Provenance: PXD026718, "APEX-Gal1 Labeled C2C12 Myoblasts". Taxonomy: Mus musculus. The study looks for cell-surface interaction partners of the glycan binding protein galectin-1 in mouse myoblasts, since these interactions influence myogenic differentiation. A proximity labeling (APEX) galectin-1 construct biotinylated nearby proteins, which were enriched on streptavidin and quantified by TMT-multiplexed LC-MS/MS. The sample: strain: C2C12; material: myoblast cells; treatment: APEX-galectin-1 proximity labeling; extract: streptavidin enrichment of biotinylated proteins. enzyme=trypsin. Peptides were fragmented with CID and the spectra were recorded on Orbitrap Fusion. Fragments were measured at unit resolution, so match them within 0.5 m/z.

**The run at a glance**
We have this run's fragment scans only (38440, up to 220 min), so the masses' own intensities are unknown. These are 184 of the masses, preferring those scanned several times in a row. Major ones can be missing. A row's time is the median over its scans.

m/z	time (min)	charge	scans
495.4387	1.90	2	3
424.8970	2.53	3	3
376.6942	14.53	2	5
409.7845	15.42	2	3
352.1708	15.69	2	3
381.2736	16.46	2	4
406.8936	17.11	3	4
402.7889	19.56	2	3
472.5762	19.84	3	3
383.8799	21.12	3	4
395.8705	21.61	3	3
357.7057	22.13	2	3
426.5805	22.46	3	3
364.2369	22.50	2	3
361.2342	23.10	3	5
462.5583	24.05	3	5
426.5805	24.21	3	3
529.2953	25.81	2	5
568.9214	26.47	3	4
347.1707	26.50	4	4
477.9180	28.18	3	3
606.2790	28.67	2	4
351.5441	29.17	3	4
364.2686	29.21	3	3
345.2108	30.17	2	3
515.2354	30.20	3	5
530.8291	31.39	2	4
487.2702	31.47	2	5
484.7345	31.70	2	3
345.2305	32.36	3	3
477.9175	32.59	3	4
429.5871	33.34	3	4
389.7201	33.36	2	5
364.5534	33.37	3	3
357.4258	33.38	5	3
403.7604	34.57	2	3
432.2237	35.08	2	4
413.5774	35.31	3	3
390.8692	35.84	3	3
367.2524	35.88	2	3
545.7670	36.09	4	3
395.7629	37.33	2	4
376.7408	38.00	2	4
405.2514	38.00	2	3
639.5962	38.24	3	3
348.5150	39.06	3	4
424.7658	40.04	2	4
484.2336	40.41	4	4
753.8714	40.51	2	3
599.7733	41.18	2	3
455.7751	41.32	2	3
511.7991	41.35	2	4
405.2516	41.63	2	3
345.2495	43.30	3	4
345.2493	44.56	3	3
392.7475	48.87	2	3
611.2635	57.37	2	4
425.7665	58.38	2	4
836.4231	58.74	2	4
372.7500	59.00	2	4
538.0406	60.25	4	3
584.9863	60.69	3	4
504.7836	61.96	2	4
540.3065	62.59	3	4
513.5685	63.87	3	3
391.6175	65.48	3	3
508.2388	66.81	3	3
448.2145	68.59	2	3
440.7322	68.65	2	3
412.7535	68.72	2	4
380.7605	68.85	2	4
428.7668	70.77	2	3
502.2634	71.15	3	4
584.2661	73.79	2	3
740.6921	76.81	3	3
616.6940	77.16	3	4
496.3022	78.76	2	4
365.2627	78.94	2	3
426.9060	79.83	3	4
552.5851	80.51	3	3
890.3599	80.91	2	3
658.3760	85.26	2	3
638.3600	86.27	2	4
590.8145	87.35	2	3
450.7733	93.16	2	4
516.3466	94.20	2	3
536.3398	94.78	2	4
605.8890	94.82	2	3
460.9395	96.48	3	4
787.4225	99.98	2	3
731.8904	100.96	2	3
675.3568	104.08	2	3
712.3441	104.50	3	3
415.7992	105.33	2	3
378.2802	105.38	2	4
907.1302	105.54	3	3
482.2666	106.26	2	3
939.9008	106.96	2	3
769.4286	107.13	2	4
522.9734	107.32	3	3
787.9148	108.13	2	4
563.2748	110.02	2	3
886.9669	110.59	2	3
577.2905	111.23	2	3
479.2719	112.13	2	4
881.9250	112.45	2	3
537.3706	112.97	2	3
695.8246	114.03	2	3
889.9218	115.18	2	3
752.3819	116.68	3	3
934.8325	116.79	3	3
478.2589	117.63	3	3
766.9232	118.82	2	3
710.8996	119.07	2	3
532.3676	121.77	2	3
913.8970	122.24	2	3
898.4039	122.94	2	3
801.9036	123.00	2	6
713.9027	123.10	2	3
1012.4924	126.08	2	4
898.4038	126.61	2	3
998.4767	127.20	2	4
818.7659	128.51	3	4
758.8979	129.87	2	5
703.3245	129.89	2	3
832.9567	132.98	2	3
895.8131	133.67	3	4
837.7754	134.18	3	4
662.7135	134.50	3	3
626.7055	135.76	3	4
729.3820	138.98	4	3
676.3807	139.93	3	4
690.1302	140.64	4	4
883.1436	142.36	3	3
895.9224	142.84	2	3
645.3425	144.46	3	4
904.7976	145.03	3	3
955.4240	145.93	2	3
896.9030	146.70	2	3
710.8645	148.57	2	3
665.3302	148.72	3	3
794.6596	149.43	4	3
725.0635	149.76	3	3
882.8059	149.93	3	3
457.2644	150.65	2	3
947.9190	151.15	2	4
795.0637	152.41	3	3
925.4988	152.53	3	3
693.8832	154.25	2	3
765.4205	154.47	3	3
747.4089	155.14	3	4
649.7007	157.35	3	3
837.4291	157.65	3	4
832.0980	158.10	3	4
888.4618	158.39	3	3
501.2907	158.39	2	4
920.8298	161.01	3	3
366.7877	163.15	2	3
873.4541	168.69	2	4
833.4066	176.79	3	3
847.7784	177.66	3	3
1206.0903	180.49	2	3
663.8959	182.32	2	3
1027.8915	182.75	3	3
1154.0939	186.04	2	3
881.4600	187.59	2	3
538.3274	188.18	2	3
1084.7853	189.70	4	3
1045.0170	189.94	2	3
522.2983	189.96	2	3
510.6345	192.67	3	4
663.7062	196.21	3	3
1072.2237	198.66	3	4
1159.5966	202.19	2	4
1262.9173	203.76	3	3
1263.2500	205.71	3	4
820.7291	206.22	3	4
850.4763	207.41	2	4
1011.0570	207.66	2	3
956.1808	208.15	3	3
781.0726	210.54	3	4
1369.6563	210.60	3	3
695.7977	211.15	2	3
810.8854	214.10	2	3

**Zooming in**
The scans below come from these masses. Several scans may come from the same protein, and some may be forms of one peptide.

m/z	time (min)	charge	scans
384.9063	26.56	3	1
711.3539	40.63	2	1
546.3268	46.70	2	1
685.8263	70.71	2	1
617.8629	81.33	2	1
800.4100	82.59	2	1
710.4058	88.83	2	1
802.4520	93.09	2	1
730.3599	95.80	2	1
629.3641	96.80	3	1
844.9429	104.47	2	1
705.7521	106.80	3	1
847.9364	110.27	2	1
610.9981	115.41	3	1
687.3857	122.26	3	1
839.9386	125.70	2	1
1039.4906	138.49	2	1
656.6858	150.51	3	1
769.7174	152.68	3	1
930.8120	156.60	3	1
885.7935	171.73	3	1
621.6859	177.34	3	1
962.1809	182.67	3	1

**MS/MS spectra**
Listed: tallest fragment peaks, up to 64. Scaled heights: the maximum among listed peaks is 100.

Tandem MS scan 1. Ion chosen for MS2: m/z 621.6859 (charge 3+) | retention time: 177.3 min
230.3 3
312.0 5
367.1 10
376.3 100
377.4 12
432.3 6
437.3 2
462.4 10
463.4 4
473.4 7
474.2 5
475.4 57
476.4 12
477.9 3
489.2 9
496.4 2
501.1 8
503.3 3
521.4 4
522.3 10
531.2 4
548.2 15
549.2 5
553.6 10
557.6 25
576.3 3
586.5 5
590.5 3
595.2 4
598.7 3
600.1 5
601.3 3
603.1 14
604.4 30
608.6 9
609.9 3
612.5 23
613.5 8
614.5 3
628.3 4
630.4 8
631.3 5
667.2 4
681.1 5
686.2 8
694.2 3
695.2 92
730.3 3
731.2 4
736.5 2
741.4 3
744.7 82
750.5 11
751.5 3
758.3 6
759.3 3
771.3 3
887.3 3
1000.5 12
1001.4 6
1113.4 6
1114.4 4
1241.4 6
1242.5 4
Matches:
* TDLSNVQELLQFVK[TMT6plex] [0.99]
Protein: Protein O-glucosyltransferase 1 (Poglut1, Q8BYB9)
Fragment assignments:
  376.3 y1
  695.2 b12²⁺
  744.7 b13²⁺
  475.4 y2
  604.4 y3-H2O
  557.6 b10²⁺
  612.5 b11-H2O²⁺
  476.4 y2 isotope
  377.4 y1 isotope
  1000.5 b9
  750.5 y4
  553.6 y7²⁺
  489.2 y6²⁺
  608.6 y8-H2O²⁺
  630.4 b6
  501.1 b9²⁺
  432.3 y5²⁺
  758.3 b7
  1001.4 b9 isotope
  531.2 b5
  751.5 y4 isotope
  741.4 b7-NH3
  503.3 a5
  759.3 b7 isotope

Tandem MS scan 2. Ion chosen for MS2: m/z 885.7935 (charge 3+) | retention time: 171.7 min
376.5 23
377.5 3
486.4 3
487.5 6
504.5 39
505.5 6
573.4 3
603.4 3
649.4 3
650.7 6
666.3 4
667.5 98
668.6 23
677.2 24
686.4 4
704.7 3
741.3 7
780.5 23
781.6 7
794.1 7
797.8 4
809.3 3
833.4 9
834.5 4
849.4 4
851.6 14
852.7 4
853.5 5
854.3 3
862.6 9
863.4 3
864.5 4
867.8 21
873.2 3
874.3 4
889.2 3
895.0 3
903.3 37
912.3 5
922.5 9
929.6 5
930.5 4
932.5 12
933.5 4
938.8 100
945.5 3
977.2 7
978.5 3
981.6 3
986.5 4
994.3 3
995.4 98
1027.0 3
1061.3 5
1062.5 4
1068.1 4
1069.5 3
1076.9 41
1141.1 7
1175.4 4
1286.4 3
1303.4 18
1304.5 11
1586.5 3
Matches:
* IVGGEFTEVENQPWFAAIYQK[TMT6plex] [0.99]
Protein: Urokinase-type plasminogen activator (Plau, P06869)
Fragment assignments:
  938.8 b17²⁺
  667.5 y3
  995.4 b18²⁺
  1076.9 b19²⁺
  504.5 y2
  903.3 b16²⁺
  677.2 y9²⁺
  668.6 y3 isotope
  780.5 y4
  376.5 y1
  867.8 b15²⁺
  851.6 y5
  932.5 b9
  922.5 y6
  862.6 y12²⁺
  833.4 b8
  781.6 y4 isotope
  794.1 b14²⁺
  505.5 y2 isotope
  929.6 b17-H2O²⁺
  686.4 b7-H2O
  852.7 y5 isotope
  933.5 b9 isotope
  649.4 y3-H2O
  603.4 b6
  1027.0 y15²⁺
  486.4 y2-H2O
  377.5 y1 isotope

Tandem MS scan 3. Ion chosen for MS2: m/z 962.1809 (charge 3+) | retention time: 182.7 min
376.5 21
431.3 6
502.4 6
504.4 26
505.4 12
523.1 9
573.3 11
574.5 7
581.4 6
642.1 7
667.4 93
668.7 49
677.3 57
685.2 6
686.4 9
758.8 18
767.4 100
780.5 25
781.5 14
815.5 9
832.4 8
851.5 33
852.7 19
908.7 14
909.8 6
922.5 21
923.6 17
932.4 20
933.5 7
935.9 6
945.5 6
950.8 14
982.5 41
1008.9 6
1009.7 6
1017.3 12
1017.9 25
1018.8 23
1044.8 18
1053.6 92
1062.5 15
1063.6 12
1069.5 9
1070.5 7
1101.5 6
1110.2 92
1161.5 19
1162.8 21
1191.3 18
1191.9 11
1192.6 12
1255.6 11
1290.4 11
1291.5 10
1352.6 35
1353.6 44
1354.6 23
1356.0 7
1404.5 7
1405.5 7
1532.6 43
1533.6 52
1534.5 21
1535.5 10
Compared with scan 2, the neutral mass is about 229.16 Da heavier. Recurring here: scan 2's y2, y3, y4, y5 and y6. Moved by the same mass, divided by the ion's charge: scan 2's b6 to 832.4, b8 to 1062.5, b14²⁺ to 908.7, b19²⁺ to 1191.3.
Matches:
* [TMT6plex]-IVGGEFTEVENQPWFAAIYQK[TMT6plex] [0.99]
Protein: Urokinase-type plasminogen activator (Plau, P06869)
Fragment assignments:
  667.4 y3
  1352.6 y9
  851.5 y5
  504.4 y2
  1017.9 b16²⁺ or y15-H2O²⁺
  780.5 y4
  922.5 y6
  852.7 y5 isotope
  1191.3 b19²⁺
  1062.5 b8
  781.5 y4 isotope
  908.7 b14²⁺
  1063.6 b8 isotope
  505.4 y2 isotope
  1255.6 y8 or b20²⁺
  815.5 b13²⁺
  1069.5 y7
  832.4 b6
  1070.5 y7 isotope
  581.4 b9²⁺

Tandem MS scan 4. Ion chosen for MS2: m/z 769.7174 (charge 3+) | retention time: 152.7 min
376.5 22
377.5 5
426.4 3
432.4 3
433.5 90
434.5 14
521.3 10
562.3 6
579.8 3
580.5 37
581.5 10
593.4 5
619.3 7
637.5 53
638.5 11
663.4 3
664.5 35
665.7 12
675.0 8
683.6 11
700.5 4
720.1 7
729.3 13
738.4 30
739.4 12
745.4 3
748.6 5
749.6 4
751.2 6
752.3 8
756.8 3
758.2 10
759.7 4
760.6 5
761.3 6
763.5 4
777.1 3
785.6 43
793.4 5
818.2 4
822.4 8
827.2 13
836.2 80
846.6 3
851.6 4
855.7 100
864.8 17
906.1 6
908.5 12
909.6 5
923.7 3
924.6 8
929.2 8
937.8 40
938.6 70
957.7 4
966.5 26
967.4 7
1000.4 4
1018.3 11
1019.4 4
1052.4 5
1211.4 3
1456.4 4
Matches:
* [TMT6plex]-FTDAPFGSDC[Carbamidomethyl]EITGFGK[TMT6plex] [0.99]
Protein: Urokinase-type plasminogen activator (Plau, P06869)
Fragment assignments:
  855.7 b14-H2O²⁺
  433.5 y2
  836.2 b13²⁺
  637.5 y4
  785.6 b12²⁺
  937.8 b15²⁺
  580.5 y3
  664.5 b4 or b10²⁺
  738.4 y5
  376.5 y1
  864.8 b14²⁺
  434.5 y2 isotope
  827.2 b13-H2O²⁺
  729.3 b11²⁺
  739.4 y5 isotope
  908.5 b6
  638.5 y4 isotope
  581.5 y3 isotope
  822.4 y13²⁺
  929.2 b15-H2O²⁺
  761.3 b5
  1052.4 b8
  593.4 b3
  909.6 b6 isotope
  700.5 y11²⁺
  851.6 y6
  426.4 y6²⁺

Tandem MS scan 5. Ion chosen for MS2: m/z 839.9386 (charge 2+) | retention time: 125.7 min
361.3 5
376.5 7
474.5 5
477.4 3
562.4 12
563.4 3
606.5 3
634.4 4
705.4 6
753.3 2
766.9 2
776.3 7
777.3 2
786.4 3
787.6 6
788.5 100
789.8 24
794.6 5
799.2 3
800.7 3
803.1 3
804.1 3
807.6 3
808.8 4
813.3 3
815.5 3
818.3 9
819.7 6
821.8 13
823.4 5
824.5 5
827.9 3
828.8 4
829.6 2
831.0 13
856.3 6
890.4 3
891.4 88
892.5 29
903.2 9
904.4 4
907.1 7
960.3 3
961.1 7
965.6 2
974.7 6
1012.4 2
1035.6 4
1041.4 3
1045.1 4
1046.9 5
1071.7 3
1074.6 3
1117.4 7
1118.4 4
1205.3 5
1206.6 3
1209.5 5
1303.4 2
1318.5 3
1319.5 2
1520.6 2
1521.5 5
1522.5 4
Matches:
* [TMT6plex]-MLC[Carbamidomethyl]AADPEWK[TMT6plex] [0.99]
Protein: Urokinase-type plasminogen activator (Plau, P06869)
Fragment assignments:
  788.5 y4
  891.4 b6
  892.5 b6 isotope
  831.0 prec-H2O²⁺
  562.4 y2
  376.5 y1
  974.7 y6
  705.4 b4
  361.3 b1
  474.5 b2
  634.4 b3
  563.4 y2 isotope
  606.5 a3

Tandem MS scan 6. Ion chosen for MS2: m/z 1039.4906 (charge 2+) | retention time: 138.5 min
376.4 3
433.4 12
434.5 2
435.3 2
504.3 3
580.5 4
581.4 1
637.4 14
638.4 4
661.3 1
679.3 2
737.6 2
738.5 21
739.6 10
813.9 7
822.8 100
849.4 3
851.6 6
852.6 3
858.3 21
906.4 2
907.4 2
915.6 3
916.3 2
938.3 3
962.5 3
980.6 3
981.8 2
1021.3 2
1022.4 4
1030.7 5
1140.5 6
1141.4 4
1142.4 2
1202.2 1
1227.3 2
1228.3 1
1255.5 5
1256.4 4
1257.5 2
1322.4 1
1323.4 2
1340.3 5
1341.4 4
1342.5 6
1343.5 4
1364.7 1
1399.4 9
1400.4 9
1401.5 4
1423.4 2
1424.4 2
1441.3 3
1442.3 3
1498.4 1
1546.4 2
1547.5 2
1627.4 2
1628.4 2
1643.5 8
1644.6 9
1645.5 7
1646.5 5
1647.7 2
Relative to scan 4, the neutral mass is about 229.16 Da lighter. Recurring here: scan 4's y1, y2, y3, y4, y5, y6 and y13²⁺.
Matches:
* FTDAPFGSDC[Carbamidomethyl]EITGFGK[TMT6plex] [0.99]
Protein: Urokinase-type plasminogen activator (Plau, P06869)
Fragment assignments:
  822.8 y13²⁺
  858.3 y14²⁺
  738.5 y5
  637.4 y4
  433.4 y2
  739.6 y5 isotope
  1399.4 y11
  1400.4 y11 isotope
  1644.6 y13 isotope
  1643.5 y13
  1140.5 y8
  1342.5 y10
  851.6 y6
  1255.5 y9
  1340.3 b12
  1256.4 y9 isotope
  638.4 y4 isotope
  580.5 y3
  1341.4 b12 isotope
  1343.5 y10 isotope
  1141.4 y8 isotope
  852.6 y6 isotope
  915.6 y15²⁺
  962.5 y7-H2O
  980.6 y7
  938.3 b9
  504.3 a5
  376.4 y1
  1441.3 b13
  435.3 b4
  1423.4 b13-H2O
  1227.3 b11
  434.5 y2 isotope
  1228.3 b11 isotope
  581.4 y3 isotope

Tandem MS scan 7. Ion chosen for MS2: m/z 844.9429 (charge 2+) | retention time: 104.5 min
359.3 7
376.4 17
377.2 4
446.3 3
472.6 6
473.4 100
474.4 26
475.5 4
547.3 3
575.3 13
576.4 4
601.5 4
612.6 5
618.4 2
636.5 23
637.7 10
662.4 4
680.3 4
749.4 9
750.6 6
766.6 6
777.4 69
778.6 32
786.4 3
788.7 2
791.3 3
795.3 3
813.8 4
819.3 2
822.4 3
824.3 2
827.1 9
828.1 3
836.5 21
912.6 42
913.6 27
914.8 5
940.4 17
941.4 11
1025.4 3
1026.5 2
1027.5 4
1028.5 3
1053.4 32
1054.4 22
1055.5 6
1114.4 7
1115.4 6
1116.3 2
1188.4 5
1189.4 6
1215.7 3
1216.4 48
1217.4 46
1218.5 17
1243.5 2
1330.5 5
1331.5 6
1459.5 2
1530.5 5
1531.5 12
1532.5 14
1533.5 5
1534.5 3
Matches:
* [TMT6plex]-ESESDYLYPK[TMT6plex] [0.99]
Protein: Urokinase-type plasminogen activator (Plau, P06869)
Fragment assignments:
  473.4 y2
  777.4 b5
  1216.4 b8
  1217.4 b8 isotope
  912.6 y5
  778.6 b5 isotope
  1053.4 b7
  913.6 y5 isotope
  474.4 y2 isotope
  636.5 y3
  1054.4 b7 isotope
  376.4 y1
  940.4 b6
  575.3 b3
  941.4 b6 isotope
  637.7 y3 isotope
  749.4 y4
  576.4 b3 isotope
  377.2 y1 isotope
  1027.5 y6
  662.4 b4
  446.3 b2
  547.3 a3
  1028.5 y6 isotope
  618.4 y3-H2O

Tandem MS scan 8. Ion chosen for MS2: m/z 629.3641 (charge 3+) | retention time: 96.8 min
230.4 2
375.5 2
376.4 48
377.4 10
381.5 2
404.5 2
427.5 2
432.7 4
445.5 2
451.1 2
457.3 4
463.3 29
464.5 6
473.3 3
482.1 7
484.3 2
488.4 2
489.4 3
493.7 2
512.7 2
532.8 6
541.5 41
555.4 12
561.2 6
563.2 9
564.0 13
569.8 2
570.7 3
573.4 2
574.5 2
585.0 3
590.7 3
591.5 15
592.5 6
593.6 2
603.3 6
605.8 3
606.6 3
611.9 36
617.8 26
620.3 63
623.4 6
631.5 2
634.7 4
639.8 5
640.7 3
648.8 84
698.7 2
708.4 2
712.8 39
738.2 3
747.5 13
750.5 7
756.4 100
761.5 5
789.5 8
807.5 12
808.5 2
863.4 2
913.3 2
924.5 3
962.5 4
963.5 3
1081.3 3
Matches:
* K[TMT6plex]ENYVVYLGQSK[TMT6plex] [0.70]
* [TMT6plex]-KENYVVYLGQSK[TMT6plex] [0.25]
The peaks do not settle the modification site.
Protein: Urokinase-type plasminogen activator (Plau, P06869)
Fragment assignments (first sequence):
  756.4 b11²⁺
  648.8 b9²⁺
  620.3 b8²⁺
  376.4 y1
  712.8 b10²⁺
  463.3 y2
  591.5 y3
  377.4 y1 isotope
  563.2 b7²⁺
  482.1 b6²⁺
  592.5 y3 isotope
  464.5 y2 isotope
  761.5 y5
  631.5 y4-NH3
  445.5 y2-H2O

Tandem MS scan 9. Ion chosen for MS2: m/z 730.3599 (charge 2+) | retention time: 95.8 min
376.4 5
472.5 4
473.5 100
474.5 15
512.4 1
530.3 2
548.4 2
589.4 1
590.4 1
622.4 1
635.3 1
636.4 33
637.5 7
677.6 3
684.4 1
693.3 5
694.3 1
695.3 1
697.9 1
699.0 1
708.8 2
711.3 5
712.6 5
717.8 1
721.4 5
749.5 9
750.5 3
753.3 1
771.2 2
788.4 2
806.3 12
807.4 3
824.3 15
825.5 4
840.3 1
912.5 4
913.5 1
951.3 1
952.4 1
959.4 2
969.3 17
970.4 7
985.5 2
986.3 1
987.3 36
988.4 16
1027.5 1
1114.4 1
Compared with scan 7, the neutral mass is about 229.17 Da lighter. The peaks in common include that scan's y1, y2, y3, y4 and y5. Moved by the same mass: that scan's b5 to 548.4, b6 to 711.3, b7 to 824.3, b8 to 987.3.
Matches:
* ESESDYLYPK[TMT6plex] [0.99]
Protein: Urokinase-type plasminogen activator (Plau, P06869)
Fragment assignments:
  473.5 y2
  987.3 b8
  636.4 y3
  969.3 b8-H2O
  988.4 b8 isotope
  824.3 b7
  474.5 y2 isotope
  806.3 b7-H2O
  749.5 y4
  637.5 y3 isotope
  970.4 b8-H2O isotope
  721.4 prec-H2O²⁺
  711.3 b6
  376.4 y1
  693.3 b6-H2O
  912.5 y5
  807.4 b7-H2O isotope
  750.5 y4 isotope
  548.4 b5
  694.3 b6-H2O isotope
  913.5 y5 isotope

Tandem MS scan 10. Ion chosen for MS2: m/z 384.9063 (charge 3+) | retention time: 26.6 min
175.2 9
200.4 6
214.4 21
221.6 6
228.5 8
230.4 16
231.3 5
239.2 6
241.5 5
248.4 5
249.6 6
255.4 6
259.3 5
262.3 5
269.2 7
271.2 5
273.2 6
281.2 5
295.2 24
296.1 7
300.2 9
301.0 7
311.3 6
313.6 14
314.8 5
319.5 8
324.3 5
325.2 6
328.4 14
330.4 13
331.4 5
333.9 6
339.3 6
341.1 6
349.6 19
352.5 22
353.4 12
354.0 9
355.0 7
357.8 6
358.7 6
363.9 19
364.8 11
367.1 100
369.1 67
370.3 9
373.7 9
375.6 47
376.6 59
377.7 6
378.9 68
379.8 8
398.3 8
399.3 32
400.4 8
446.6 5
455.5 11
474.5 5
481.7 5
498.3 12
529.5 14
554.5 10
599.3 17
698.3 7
Matches:
* K[TMT6plex]PVTVHSR [0.85]
Protein: Large ribosomal subunit protein eL19 (Rpl19, P84099)
Fragment assignments:
  378.9 prec-H2O³⁺
  369.1 b5-H2O²⁺
  399.3 y3
  599.3 y5
  328.4 b4²⁺
  330.4 a1
  498.3 y4
  455.5 b2
  554.5 b3
  300.2 y5²⁺
  175.2 y1
  398.3 y7²⁺
  228.5 b2²⁺
  400.4 y3 isotope
  262.3 y2

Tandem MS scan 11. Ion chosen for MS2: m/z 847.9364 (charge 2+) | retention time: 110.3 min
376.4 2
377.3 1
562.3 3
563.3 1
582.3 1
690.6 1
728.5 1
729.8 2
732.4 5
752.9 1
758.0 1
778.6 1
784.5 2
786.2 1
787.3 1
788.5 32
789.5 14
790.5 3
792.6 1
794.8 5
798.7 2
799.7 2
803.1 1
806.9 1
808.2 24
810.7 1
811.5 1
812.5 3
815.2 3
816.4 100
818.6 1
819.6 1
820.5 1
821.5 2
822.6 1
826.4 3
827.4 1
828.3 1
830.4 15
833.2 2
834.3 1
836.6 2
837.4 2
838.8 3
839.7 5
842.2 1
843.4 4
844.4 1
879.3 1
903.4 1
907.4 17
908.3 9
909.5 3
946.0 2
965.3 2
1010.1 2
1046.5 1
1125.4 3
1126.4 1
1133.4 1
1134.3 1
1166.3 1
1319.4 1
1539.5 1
Compared with scan 5, this peptide measures about 16.00 Da heavier. Shared peaks include scan 5's y1, y2 and y4. Shifted by that mass: scan 5's b6 to 907.4.
Matches:
* [TMT6plex]-M[Oxidation]LC[Carbamidomethyl]AADPEWK[TMT6plex] [0.95]
Protein: Urokinase-type plasminogen activator (Plau, P06869)
Fragment assignments:
  788.5 y4
  907.4 b6
  789.5 y4 isotope
  908.3 b6 isotope
  562.3 y2
  838.8 prec-H2O²⁺
  376.4 y1
  563.3 y2 isotope

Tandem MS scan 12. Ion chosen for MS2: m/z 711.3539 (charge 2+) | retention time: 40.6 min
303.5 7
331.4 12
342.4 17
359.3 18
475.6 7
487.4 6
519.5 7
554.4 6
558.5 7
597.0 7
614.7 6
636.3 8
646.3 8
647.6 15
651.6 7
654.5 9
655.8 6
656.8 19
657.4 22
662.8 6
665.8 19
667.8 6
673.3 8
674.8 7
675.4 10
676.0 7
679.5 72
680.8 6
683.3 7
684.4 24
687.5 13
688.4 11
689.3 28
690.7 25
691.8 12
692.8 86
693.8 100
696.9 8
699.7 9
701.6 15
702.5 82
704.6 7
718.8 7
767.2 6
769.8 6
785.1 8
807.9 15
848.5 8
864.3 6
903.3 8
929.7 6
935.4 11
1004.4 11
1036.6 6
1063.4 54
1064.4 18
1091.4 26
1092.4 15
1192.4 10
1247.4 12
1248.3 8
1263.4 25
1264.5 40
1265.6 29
Matches:
* [TMT6plex]-TSTGQC[Carbamidomethyl]AQPSR [0.99]
Protein: Urokinase-type plasminogen activator (Plau, P06869)
Fragment assignments:
  702.5 prec-H2O²⁺
  1063.4 b8
  1091.4 y10
  359.3 y3
  1064.4 b8 isotope
  1092.4 y10 isotope
  1247.4 b10
  935.4 b7
  1004.4 y9
  903.3 y8
  1248.3 b10 isotope
  519.5 b3
  487.4 y4
  864.3 b6

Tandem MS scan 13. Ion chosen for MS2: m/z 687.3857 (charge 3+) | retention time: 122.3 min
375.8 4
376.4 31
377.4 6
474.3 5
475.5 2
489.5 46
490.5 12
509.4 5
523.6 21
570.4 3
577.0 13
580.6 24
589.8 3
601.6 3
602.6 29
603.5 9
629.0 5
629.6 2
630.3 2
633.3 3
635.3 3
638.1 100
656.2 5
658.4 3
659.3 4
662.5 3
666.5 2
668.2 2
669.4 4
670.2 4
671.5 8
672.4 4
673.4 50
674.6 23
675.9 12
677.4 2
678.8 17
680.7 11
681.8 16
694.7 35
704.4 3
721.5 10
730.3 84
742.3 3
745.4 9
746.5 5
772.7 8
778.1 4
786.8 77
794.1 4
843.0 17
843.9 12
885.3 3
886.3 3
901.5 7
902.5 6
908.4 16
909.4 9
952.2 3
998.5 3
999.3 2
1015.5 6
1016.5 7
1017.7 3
Matches:
* [TMT6plex]-EDSLAYHNDIALLK[TMT6plex] [0.99]
Protein: Urokinase-type plasminogen activator (Plau, P06869)
Fragment assignments:
  638.1 b9²⁺
  730.3 b11²⁺
  786.8 y5 or b12²⁺
  673.4 y4
  489.5 y2
  376.4 y1
  602.6 y3
  580.6 b8²⁺
  523.6 b7²⁺
  908.4 b6
  681.8 prec-H2O³⁺
  577.0 y8²⁺
  490.5 y2 isotope
  745.4 b5
  909.4 b6 isotope
  603.5 y3 isotope
  377.4 y1 isotope
  474.3 b2
  746.5 b5 isotope
  794.1 y12²⁺

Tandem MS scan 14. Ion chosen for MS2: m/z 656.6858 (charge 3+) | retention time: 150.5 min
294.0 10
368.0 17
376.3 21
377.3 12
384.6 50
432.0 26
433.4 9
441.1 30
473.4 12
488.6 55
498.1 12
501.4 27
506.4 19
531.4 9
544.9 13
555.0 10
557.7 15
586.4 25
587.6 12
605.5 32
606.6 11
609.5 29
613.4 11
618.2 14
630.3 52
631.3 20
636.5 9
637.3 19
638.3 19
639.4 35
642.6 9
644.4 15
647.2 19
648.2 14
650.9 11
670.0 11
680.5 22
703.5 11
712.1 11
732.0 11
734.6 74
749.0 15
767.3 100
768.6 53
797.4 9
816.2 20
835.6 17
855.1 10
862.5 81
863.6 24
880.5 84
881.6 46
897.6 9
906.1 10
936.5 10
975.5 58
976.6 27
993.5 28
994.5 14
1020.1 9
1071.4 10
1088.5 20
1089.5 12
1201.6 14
Matches:
* [TMT6plex]-FEVEQLILHEYYR [0.99]
Protein: Urokinase-type plasminogen activator (Plau, P06869)
Fragment assignments:
  767.3 y5
  880.5 y6
  862.5 b5
  734.6 b10²⁺
  975.5 b6
  488.6 b6²⁺ or y11³⁺
  630.3 y4
  881.6 y6 isotope
  605.5 b3
  441.1 y6²⁺
  993.5 y7
  501.4 y3
  976.6 b6 isotope
  863.6 b5 isotope
  631.3 y4 isotope
  816.2 b11²⁺
  506.4 b2
  1201.6 b8
  994.5 y7 isotope
  618.2 y9²⁺
  544.9 b7²⁺ or y8-H2O²⁺
  650.9 prec-H2O³⁺
  732.0 y11²⁺
  606.6 b3 isotope
  670.0 b9²⁺
  897.6 b12²⁺

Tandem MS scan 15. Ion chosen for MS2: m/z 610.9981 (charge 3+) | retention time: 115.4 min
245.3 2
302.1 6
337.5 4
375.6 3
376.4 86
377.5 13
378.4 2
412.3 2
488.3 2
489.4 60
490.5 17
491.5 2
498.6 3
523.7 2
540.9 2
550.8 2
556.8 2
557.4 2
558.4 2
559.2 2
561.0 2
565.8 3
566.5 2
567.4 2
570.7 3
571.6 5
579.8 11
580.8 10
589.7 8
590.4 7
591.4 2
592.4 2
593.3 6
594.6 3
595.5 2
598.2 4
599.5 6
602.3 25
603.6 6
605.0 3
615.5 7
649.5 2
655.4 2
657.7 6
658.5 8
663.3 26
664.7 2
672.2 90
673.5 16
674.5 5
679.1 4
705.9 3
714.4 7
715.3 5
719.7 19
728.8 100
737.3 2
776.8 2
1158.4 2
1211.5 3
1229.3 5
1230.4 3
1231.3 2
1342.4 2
Against scan 13, the neutral mass is about 229.16 Da lighter. Recurring here: scan 13's y1, y2, y3 and y4. Moved by the same mass, divided by the ion's charge: that scan's b6 to 679.1, b11²⁺ to 615.5.
Matches:
* EDSLAYHNDIALLK[TMT6plex] [0.98]
Protein: Urokinase-type plasminogen activator (Plau, P06869)
Fragment assignments:
  728.8 b13²⁺
  672.2 b12²⁺
  376.4 y1
  489.4 y2
  663.3 b12-NH3²⁺ or b12-H2O²⁺
  602.3 y3
  719.7 b13-H2O²⁺ or b13-NH3²⁺
  490.5 y2 isotope
  673.5 y4
  377.5 y1 isotope
  579.8 b10²⁺
  658.5 y9²⁺
  615.5 b11²⁺
  674.5 y4 isotope
  679.1 b6
  1158.4 b10

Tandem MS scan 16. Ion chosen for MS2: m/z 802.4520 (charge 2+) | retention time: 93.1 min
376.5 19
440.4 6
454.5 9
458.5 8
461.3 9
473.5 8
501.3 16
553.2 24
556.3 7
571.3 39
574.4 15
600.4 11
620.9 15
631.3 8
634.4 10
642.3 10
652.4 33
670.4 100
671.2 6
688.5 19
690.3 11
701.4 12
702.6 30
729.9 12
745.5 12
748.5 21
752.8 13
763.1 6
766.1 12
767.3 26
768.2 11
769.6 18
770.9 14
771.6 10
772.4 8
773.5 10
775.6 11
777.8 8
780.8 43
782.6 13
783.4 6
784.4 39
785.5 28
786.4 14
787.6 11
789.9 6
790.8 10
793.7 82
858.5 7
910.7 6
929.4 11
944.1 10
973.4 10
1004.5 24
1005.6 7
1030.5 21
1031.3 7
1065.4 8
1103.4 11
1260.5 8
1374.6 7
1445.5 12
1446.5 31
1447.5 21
Matches:
* [TMT6plex]-GSSLGGLQQTVTAR [0.90]
Protein: Receptor-type tyrosine-protein phosphatase S (Ptprs, B0V2N1)
Fragment assignments:
  670.4 b6-H2O
  793.7 prec-H2O²⁺
  1030.5 y10
  688.5 b6
  574.4 b4
  929.4 b8
  973.4 y9
  461.3 b3
  631.3 b5
  1031.3 y10 isotope
  556.3 b4-H2O
  671.2 b6-H2O isotope

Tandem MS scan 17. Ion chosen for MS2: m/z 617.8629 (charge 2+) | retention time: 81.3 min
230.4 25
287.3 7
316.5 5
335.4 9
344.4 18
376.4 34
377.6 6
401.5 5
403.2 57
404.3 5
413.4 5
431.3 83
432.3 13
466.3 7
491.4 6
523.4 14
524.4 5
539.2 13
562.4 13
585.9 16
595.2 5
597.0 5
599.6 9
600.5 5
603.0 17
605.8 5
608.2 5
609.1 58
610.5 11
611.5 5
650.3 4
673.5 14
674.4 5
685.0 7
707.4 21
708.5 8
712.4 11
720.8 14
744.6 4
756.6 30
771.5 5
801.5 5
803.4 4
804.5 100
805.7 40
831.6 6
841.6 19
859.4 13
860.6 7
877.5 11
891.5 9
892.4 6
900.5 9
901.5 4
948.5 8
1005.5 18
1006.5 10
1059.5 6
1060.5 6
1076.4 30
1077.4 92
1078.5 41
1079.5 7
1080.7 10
Matches:
* [TMT6plex]-GGSPPSFK[TMT6plex] [0.99]
Protein: Urokinase-type plasminogen activator (Plau, P06869)
Fragment assignments:
  804.5 y5
  431.3 b3
  609.1 prec-H2O²⁺
  403.2 a3
  805.7 y5 isotope
  376.4 y1
  707.4 y4
  841.6 b7-H2O
  344.4 b2
  523.4 y2
  859.4 b7
  432.3 b3 isotope
  712.4 b6
  610.5 y3
  891.5 y6
  708.5 y4 isotope
  948.5 y7
  860.6 b7 isotope
  287.3 b1
  892.4 y6 isotope
  831.6 a7
  377.6 y1 isotope
  611.5 y3 isotope
  413.4 b3-H2O
  524.4 y2 isotope

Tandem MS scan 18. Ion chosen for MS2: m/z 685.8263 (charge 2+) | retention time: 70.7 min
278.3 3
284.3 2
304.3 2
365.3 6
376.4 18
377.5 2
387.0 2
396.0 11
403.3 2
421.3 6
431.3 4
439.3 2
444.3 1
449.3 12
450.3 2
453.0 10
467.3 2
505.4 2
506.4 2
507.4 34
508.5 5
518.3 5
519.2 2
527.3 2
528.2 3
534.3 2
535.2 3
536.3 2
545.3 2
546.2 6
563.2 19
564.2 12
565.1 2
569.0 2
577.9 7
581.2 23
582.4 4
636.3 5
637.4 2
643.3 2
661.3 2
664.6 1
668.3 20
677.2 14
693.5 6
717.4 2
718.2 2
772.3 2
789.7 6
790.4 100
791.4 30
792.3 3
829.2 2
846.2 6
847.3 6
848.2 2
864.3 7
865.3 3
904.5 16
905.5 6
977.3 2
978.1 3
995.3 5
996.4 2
Matches:
* ESSYNPGEMK[TMT6plex] [0.99]
Protein: Urokinase-type plasminogen activator (Plau, P06869)
Fragment assignments:
  790.4 y5
  507.4 y2
  791.4 y5 isotope
  581.2 b5
  563.2 b5-H2O
  376.4 y1
  904.5 y6
  677.2 prec-H2O²⁺
  449.3 b4-H2O
  396.0 y5²⁺
  453.0 y6²⁺
  864.3 b8
  577.9 y8²⁺
  905.5 y6 isotope
  847.3 b8-NH3
  846.2 b8-H2O
  693.5 y4
  508.5 y2 isotope
  995.3 b9
  636.3 y3
  582.4 b5 isotope
  865.3 b8 isotope
  467.3 b4
  534.3 y7²⁺
  637.4 y3 isotope
  377.5 y1 isotope
  996.4 b9 isotope
  450.3 b4-H2O isotope
  848.2 b8-NH3 isotope

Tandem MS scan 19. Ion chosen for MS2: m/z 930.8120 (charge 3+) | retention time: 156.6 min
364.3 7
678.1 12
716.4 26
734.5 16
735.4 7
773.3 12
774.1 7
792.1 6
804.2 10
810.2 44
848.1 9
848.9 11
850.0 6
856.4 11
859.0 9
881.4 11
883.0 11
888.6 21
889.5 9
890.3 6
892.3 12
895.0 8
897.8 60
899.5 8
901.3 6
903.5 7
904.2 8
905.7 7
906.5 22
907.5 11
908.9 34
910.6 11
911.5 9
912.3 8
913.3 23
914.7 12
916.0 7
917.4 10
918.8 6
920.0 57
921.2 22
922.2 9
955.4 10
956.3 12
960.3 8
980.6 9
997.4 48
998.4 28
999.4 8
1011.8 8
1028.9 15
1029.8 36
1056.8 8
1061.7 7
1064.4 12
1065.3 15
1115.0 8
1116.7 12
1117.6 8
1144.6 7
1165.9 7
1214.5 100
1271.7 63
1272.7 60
Matches:
* TFDPTTAFVVEDLK[TMT6plex]PNTEYAFR [0.99]
Protein: Receptor-type tyrosine-protein phosphatase S (Ptprs, B0V2N1)
Fragment assignments:
  1214.5 y19²⁺
  1271.7 y20²⁺
  897.8 b14²⁺
  997.4 y8
  810.2 y19³⁺
  998.4 y8 isotope
  716.4 b7-H2O
  888.6 b14-H2O²⁺
  734.5 b7 or y10²⁺
  1028.9 y15²⁺
  678.1 y9²⁺
  1064.4 y16²⁺
  856.4 y12²⁺
  881.4 b8
  955.4 y14²⁺
  980.6 b9
  1115.0 y17²⁺
  1061.7 b10-H2O
  364.3 b3
  1165.9 y18²⁺
  792.1 y11²⁺

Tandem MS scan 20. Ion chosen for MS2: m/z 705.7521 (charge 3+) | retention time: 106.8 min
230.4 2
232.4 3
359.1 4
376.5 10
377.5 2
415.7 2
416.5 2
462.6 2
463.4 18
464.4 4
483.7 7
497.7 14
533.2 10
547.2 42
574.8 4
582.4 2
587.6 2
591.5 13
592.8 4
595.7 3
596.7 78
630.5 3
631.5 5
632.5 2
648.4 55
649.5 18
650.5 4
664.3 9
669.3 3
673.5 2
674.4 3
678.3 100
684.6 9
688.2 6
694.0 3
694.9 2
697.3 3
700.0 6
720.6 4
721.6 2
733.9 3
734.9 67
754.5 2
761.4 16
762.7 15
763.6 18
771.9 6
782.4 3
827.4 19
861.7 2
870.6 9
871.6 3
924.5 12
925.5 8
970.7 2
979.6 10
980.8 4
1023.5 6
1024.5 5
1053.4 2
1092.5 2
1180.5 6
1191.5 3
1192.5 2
Matches:
* [TMT6plex]-K[TMT6plex]ENYVVYLGQSK[TMT6plex] [0.99]
Protein: Urokinase-type plasminogen activator (Plau, P06869)
Fragment assignments:
  678.3 b7²⁺
  596.7 b6²⁺
  734.9 b8²⁺
  648.4 y4
  547.2 b5²⁺
  827.4 b10²⁺
  463.4 y2
  649.5 y4 isotope
  761.4 y5
  497.7 b4²⁺
  591.5 y3
  924.5 y6
  376.5 y1
  870.6 b11²⁺
  925.5 y6 isotope
  1023.5 y7
  1024.5 y7 isotope
  631.5 y4-NH3
  464.4 y2 isotope
  232.4 y2²⁺
  630.5 y4-H2O
  377.5 y1 isotope
  632.5 y4-NH3 isotope

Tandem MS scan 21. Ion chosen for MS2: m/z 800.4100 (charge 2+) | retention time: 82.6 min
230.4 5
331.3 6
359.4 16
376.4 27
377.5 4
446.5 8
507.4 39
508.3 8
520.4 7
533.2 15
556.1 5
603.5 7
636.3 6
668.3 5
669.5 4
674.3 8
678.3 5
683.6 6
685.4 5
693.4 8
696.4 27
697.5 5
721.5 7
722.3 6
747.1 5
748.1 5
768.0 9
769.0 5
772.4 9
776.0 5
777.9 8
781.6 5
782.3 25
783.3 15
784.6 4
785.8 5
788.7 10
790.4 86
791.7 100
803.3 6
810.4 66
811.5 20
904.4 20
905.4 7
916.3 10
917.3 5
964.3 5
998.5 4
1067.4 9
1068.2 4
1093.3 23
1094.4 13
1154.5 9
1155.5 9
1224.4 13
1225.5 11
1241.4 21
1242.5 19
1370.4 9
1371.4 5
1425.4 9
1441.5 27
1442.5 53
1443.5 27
Compared with scan 18, this peptide measures about 229.17 Da heavier. The peaks in common include scan 18's y1, y2, y3, y4, y5 and y6. Shifted by that mass: scan 18's b4 to 696.4, b5 to 810.4, b8 to 1093.3, b9 to 1224.4.
Matches:
* [TMT6plex]-ESSYNPGEMK[TMT6plex] [0.99]
Protein: Urokinase-type plasminogen activator (Plau, P06869)
Fragment assignments:
  791.7 prec-H2O²⁺
  790.4 y5
  810.4 b5
  507.4 y2
  696.4 b4
  376.4 y1
  782.3 a5
  1093.3 b8
  1241.4 y9
  904.4 y6
  811.5 b5 isotope
  1242.5 y9 isotope
  359.4 b1
  533.2 b3
  1094.4 b8 isotope
  1224.4 b9
  1225.5 b9 isotope
  1154.5 y8
  1067.4 y7
  772.4 y5-H2O
  693.4 y4
  508.3 y2 isotope
  905.4 y6 isotope
  331.3 a1
  636.3 y3
  964.3 b7
  668.3 a4
  678.3 b4-H2O
  697.5 b4 isotope
  1068.2 y7 isotope
  377.5 y1 isotope

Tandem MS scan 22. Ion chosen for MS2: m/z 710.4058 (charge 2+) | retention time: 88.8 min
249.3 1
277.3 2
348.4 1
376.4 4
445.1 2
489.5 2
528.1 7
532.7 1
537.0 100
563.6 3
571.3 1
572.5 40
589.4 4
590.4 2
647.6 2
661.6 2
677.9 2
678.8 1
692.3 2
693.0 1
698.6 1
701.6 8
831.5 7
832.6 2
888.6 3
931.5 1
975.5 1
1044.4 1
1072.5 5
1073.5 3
Matches:
* YLAPSGPSGTLK[TMT6plex] [0.99]
Protein: Fascin (Fscn1, Q61553)
Fragment assignments:
  537.0 y9²⁺
  572.5 y10²⁺
  701.6 prec-H2O²⁺
  528.1 y9-H2O²⁺
  831.5 y6
  1072.5 y9
  376.4 y1
  589.4 b6
  888.6 y7
  1073.5 y9 isotope
  832.6 y6 isotope

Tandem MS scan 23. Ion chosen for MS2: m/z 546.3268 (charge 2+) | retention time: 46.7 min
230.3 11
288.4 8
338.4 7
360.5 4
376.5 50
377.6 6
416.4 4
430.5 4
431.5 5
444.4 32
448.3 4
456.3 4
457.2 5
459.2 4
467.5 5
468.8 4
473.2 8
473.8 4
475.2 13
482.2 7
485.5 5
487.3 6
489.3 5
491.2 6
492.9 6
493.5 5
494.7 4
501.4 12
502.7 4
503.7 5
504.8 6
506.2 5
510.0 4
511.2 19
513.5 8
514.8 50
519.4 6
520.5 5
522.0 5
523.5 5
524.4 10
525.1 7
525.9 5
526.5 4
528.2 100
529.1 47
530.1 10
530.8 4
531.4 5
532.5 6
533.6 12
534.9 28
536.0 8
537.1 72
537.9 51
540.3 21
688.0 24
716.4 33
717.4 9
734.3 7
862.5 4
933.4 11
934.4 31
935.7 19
Matches: unassigned

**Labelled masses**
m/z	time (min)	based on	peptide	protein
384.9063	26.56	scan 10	K[TMT6plex]PVTVHSR	Rpl19
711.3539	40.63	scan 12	[TMT6plex]-TSTGQC[Carbamidomethyl]AQPSR	Plau
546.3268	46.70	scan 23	unlabelled	-
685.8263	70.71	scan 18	ESSYNPGEMK[TMT6plex]	Plau
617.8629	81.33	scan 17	[TMT6plex]-GGSPPSFK[TMT6plex]	Plau
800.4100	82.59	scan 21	[TMT6plex]-ESSYNPGEMK[TMT6plex]	Plau
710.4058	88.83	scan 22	YLAPSGPSGTLK[TMT6plex]	Fscn1
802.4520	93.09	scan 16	[TMT6plex]-GSSLGGLQQTVTAR	Ptprs
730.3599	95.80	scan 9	ESESDYLYPK[TMT6plex]	Plau
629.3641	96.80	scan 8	K[TMT6plex]ENYVVYLGQSK[TMT6plex] (site uncertain)	Plau
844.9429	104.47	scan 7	[TMT6plex]-ESESDYLYPK[TMT6plex]	Plau
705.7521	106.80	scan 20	[TMT6plex]-K[TMT6plex]ENYVVYLGQSK[TMT6plex]	Plau
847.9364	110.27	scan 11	[TMT6plex]-M[Oxidation]LC[Carbamidomethyl]AADPEWK[TMT6plex]	Plau
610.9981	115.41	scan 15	EDSLAYHNDIALLK[TMT6plex]	Plau
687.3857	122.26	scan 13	[TMT6plex]-EDSLAYHNDIALLK[TMT6plex]	Plau
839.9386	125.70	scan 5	[TMT6plex]-MLC[Carbamidomethyl]AADPEWK[TMT6plex]	Plau
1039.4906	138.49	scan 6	FTDAPFGSDC[Carbamidomethyl]EITGFGK[TMT6plex]	Plau
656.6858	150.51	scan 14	[TMT6plex]-FEVEQLILHEYYR	Plau
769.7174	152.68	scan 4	[TMT6plex]-FTDAPFGSDC[Carbamidomethyl]EITGFGK[TMT6plex]	Plau
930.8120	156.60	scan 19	TFDPTTAFVVEDLK[TMT6plex]PNTEYAFR	Ptprs
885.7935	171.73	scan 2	IVGGEFTEVENQPWFAAIYQK[TMT6plex]	Plau
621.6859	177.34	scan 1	TDLSNVQELLQFVK[TMT6plex]	Poglut1
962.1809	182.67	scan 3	[TMT6plex]-IVGGEFTEVENQPWFAAIYQK[TMT6plex]	Plau

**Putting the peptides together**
- Scans 2, 3, 4, 5, 6, 7, 8, 9, 11, 12, 13, 14, 15, 17, 18, 20 and 21: 10 peptides of Urokinase-type plasminogen activator (Plau, P06869). These scans cover residues 180-200, 203-210, 234-282, 285-295, 306-332 and 361-370 of its 433 residues.
- Scans 16 and 19: 2 peptides of Receptor-type tyrosine-protein phosphatase S (Ptprs, B0V2N1). These scans cover residues 559-580 and 1078-1091 of its 1907 residues.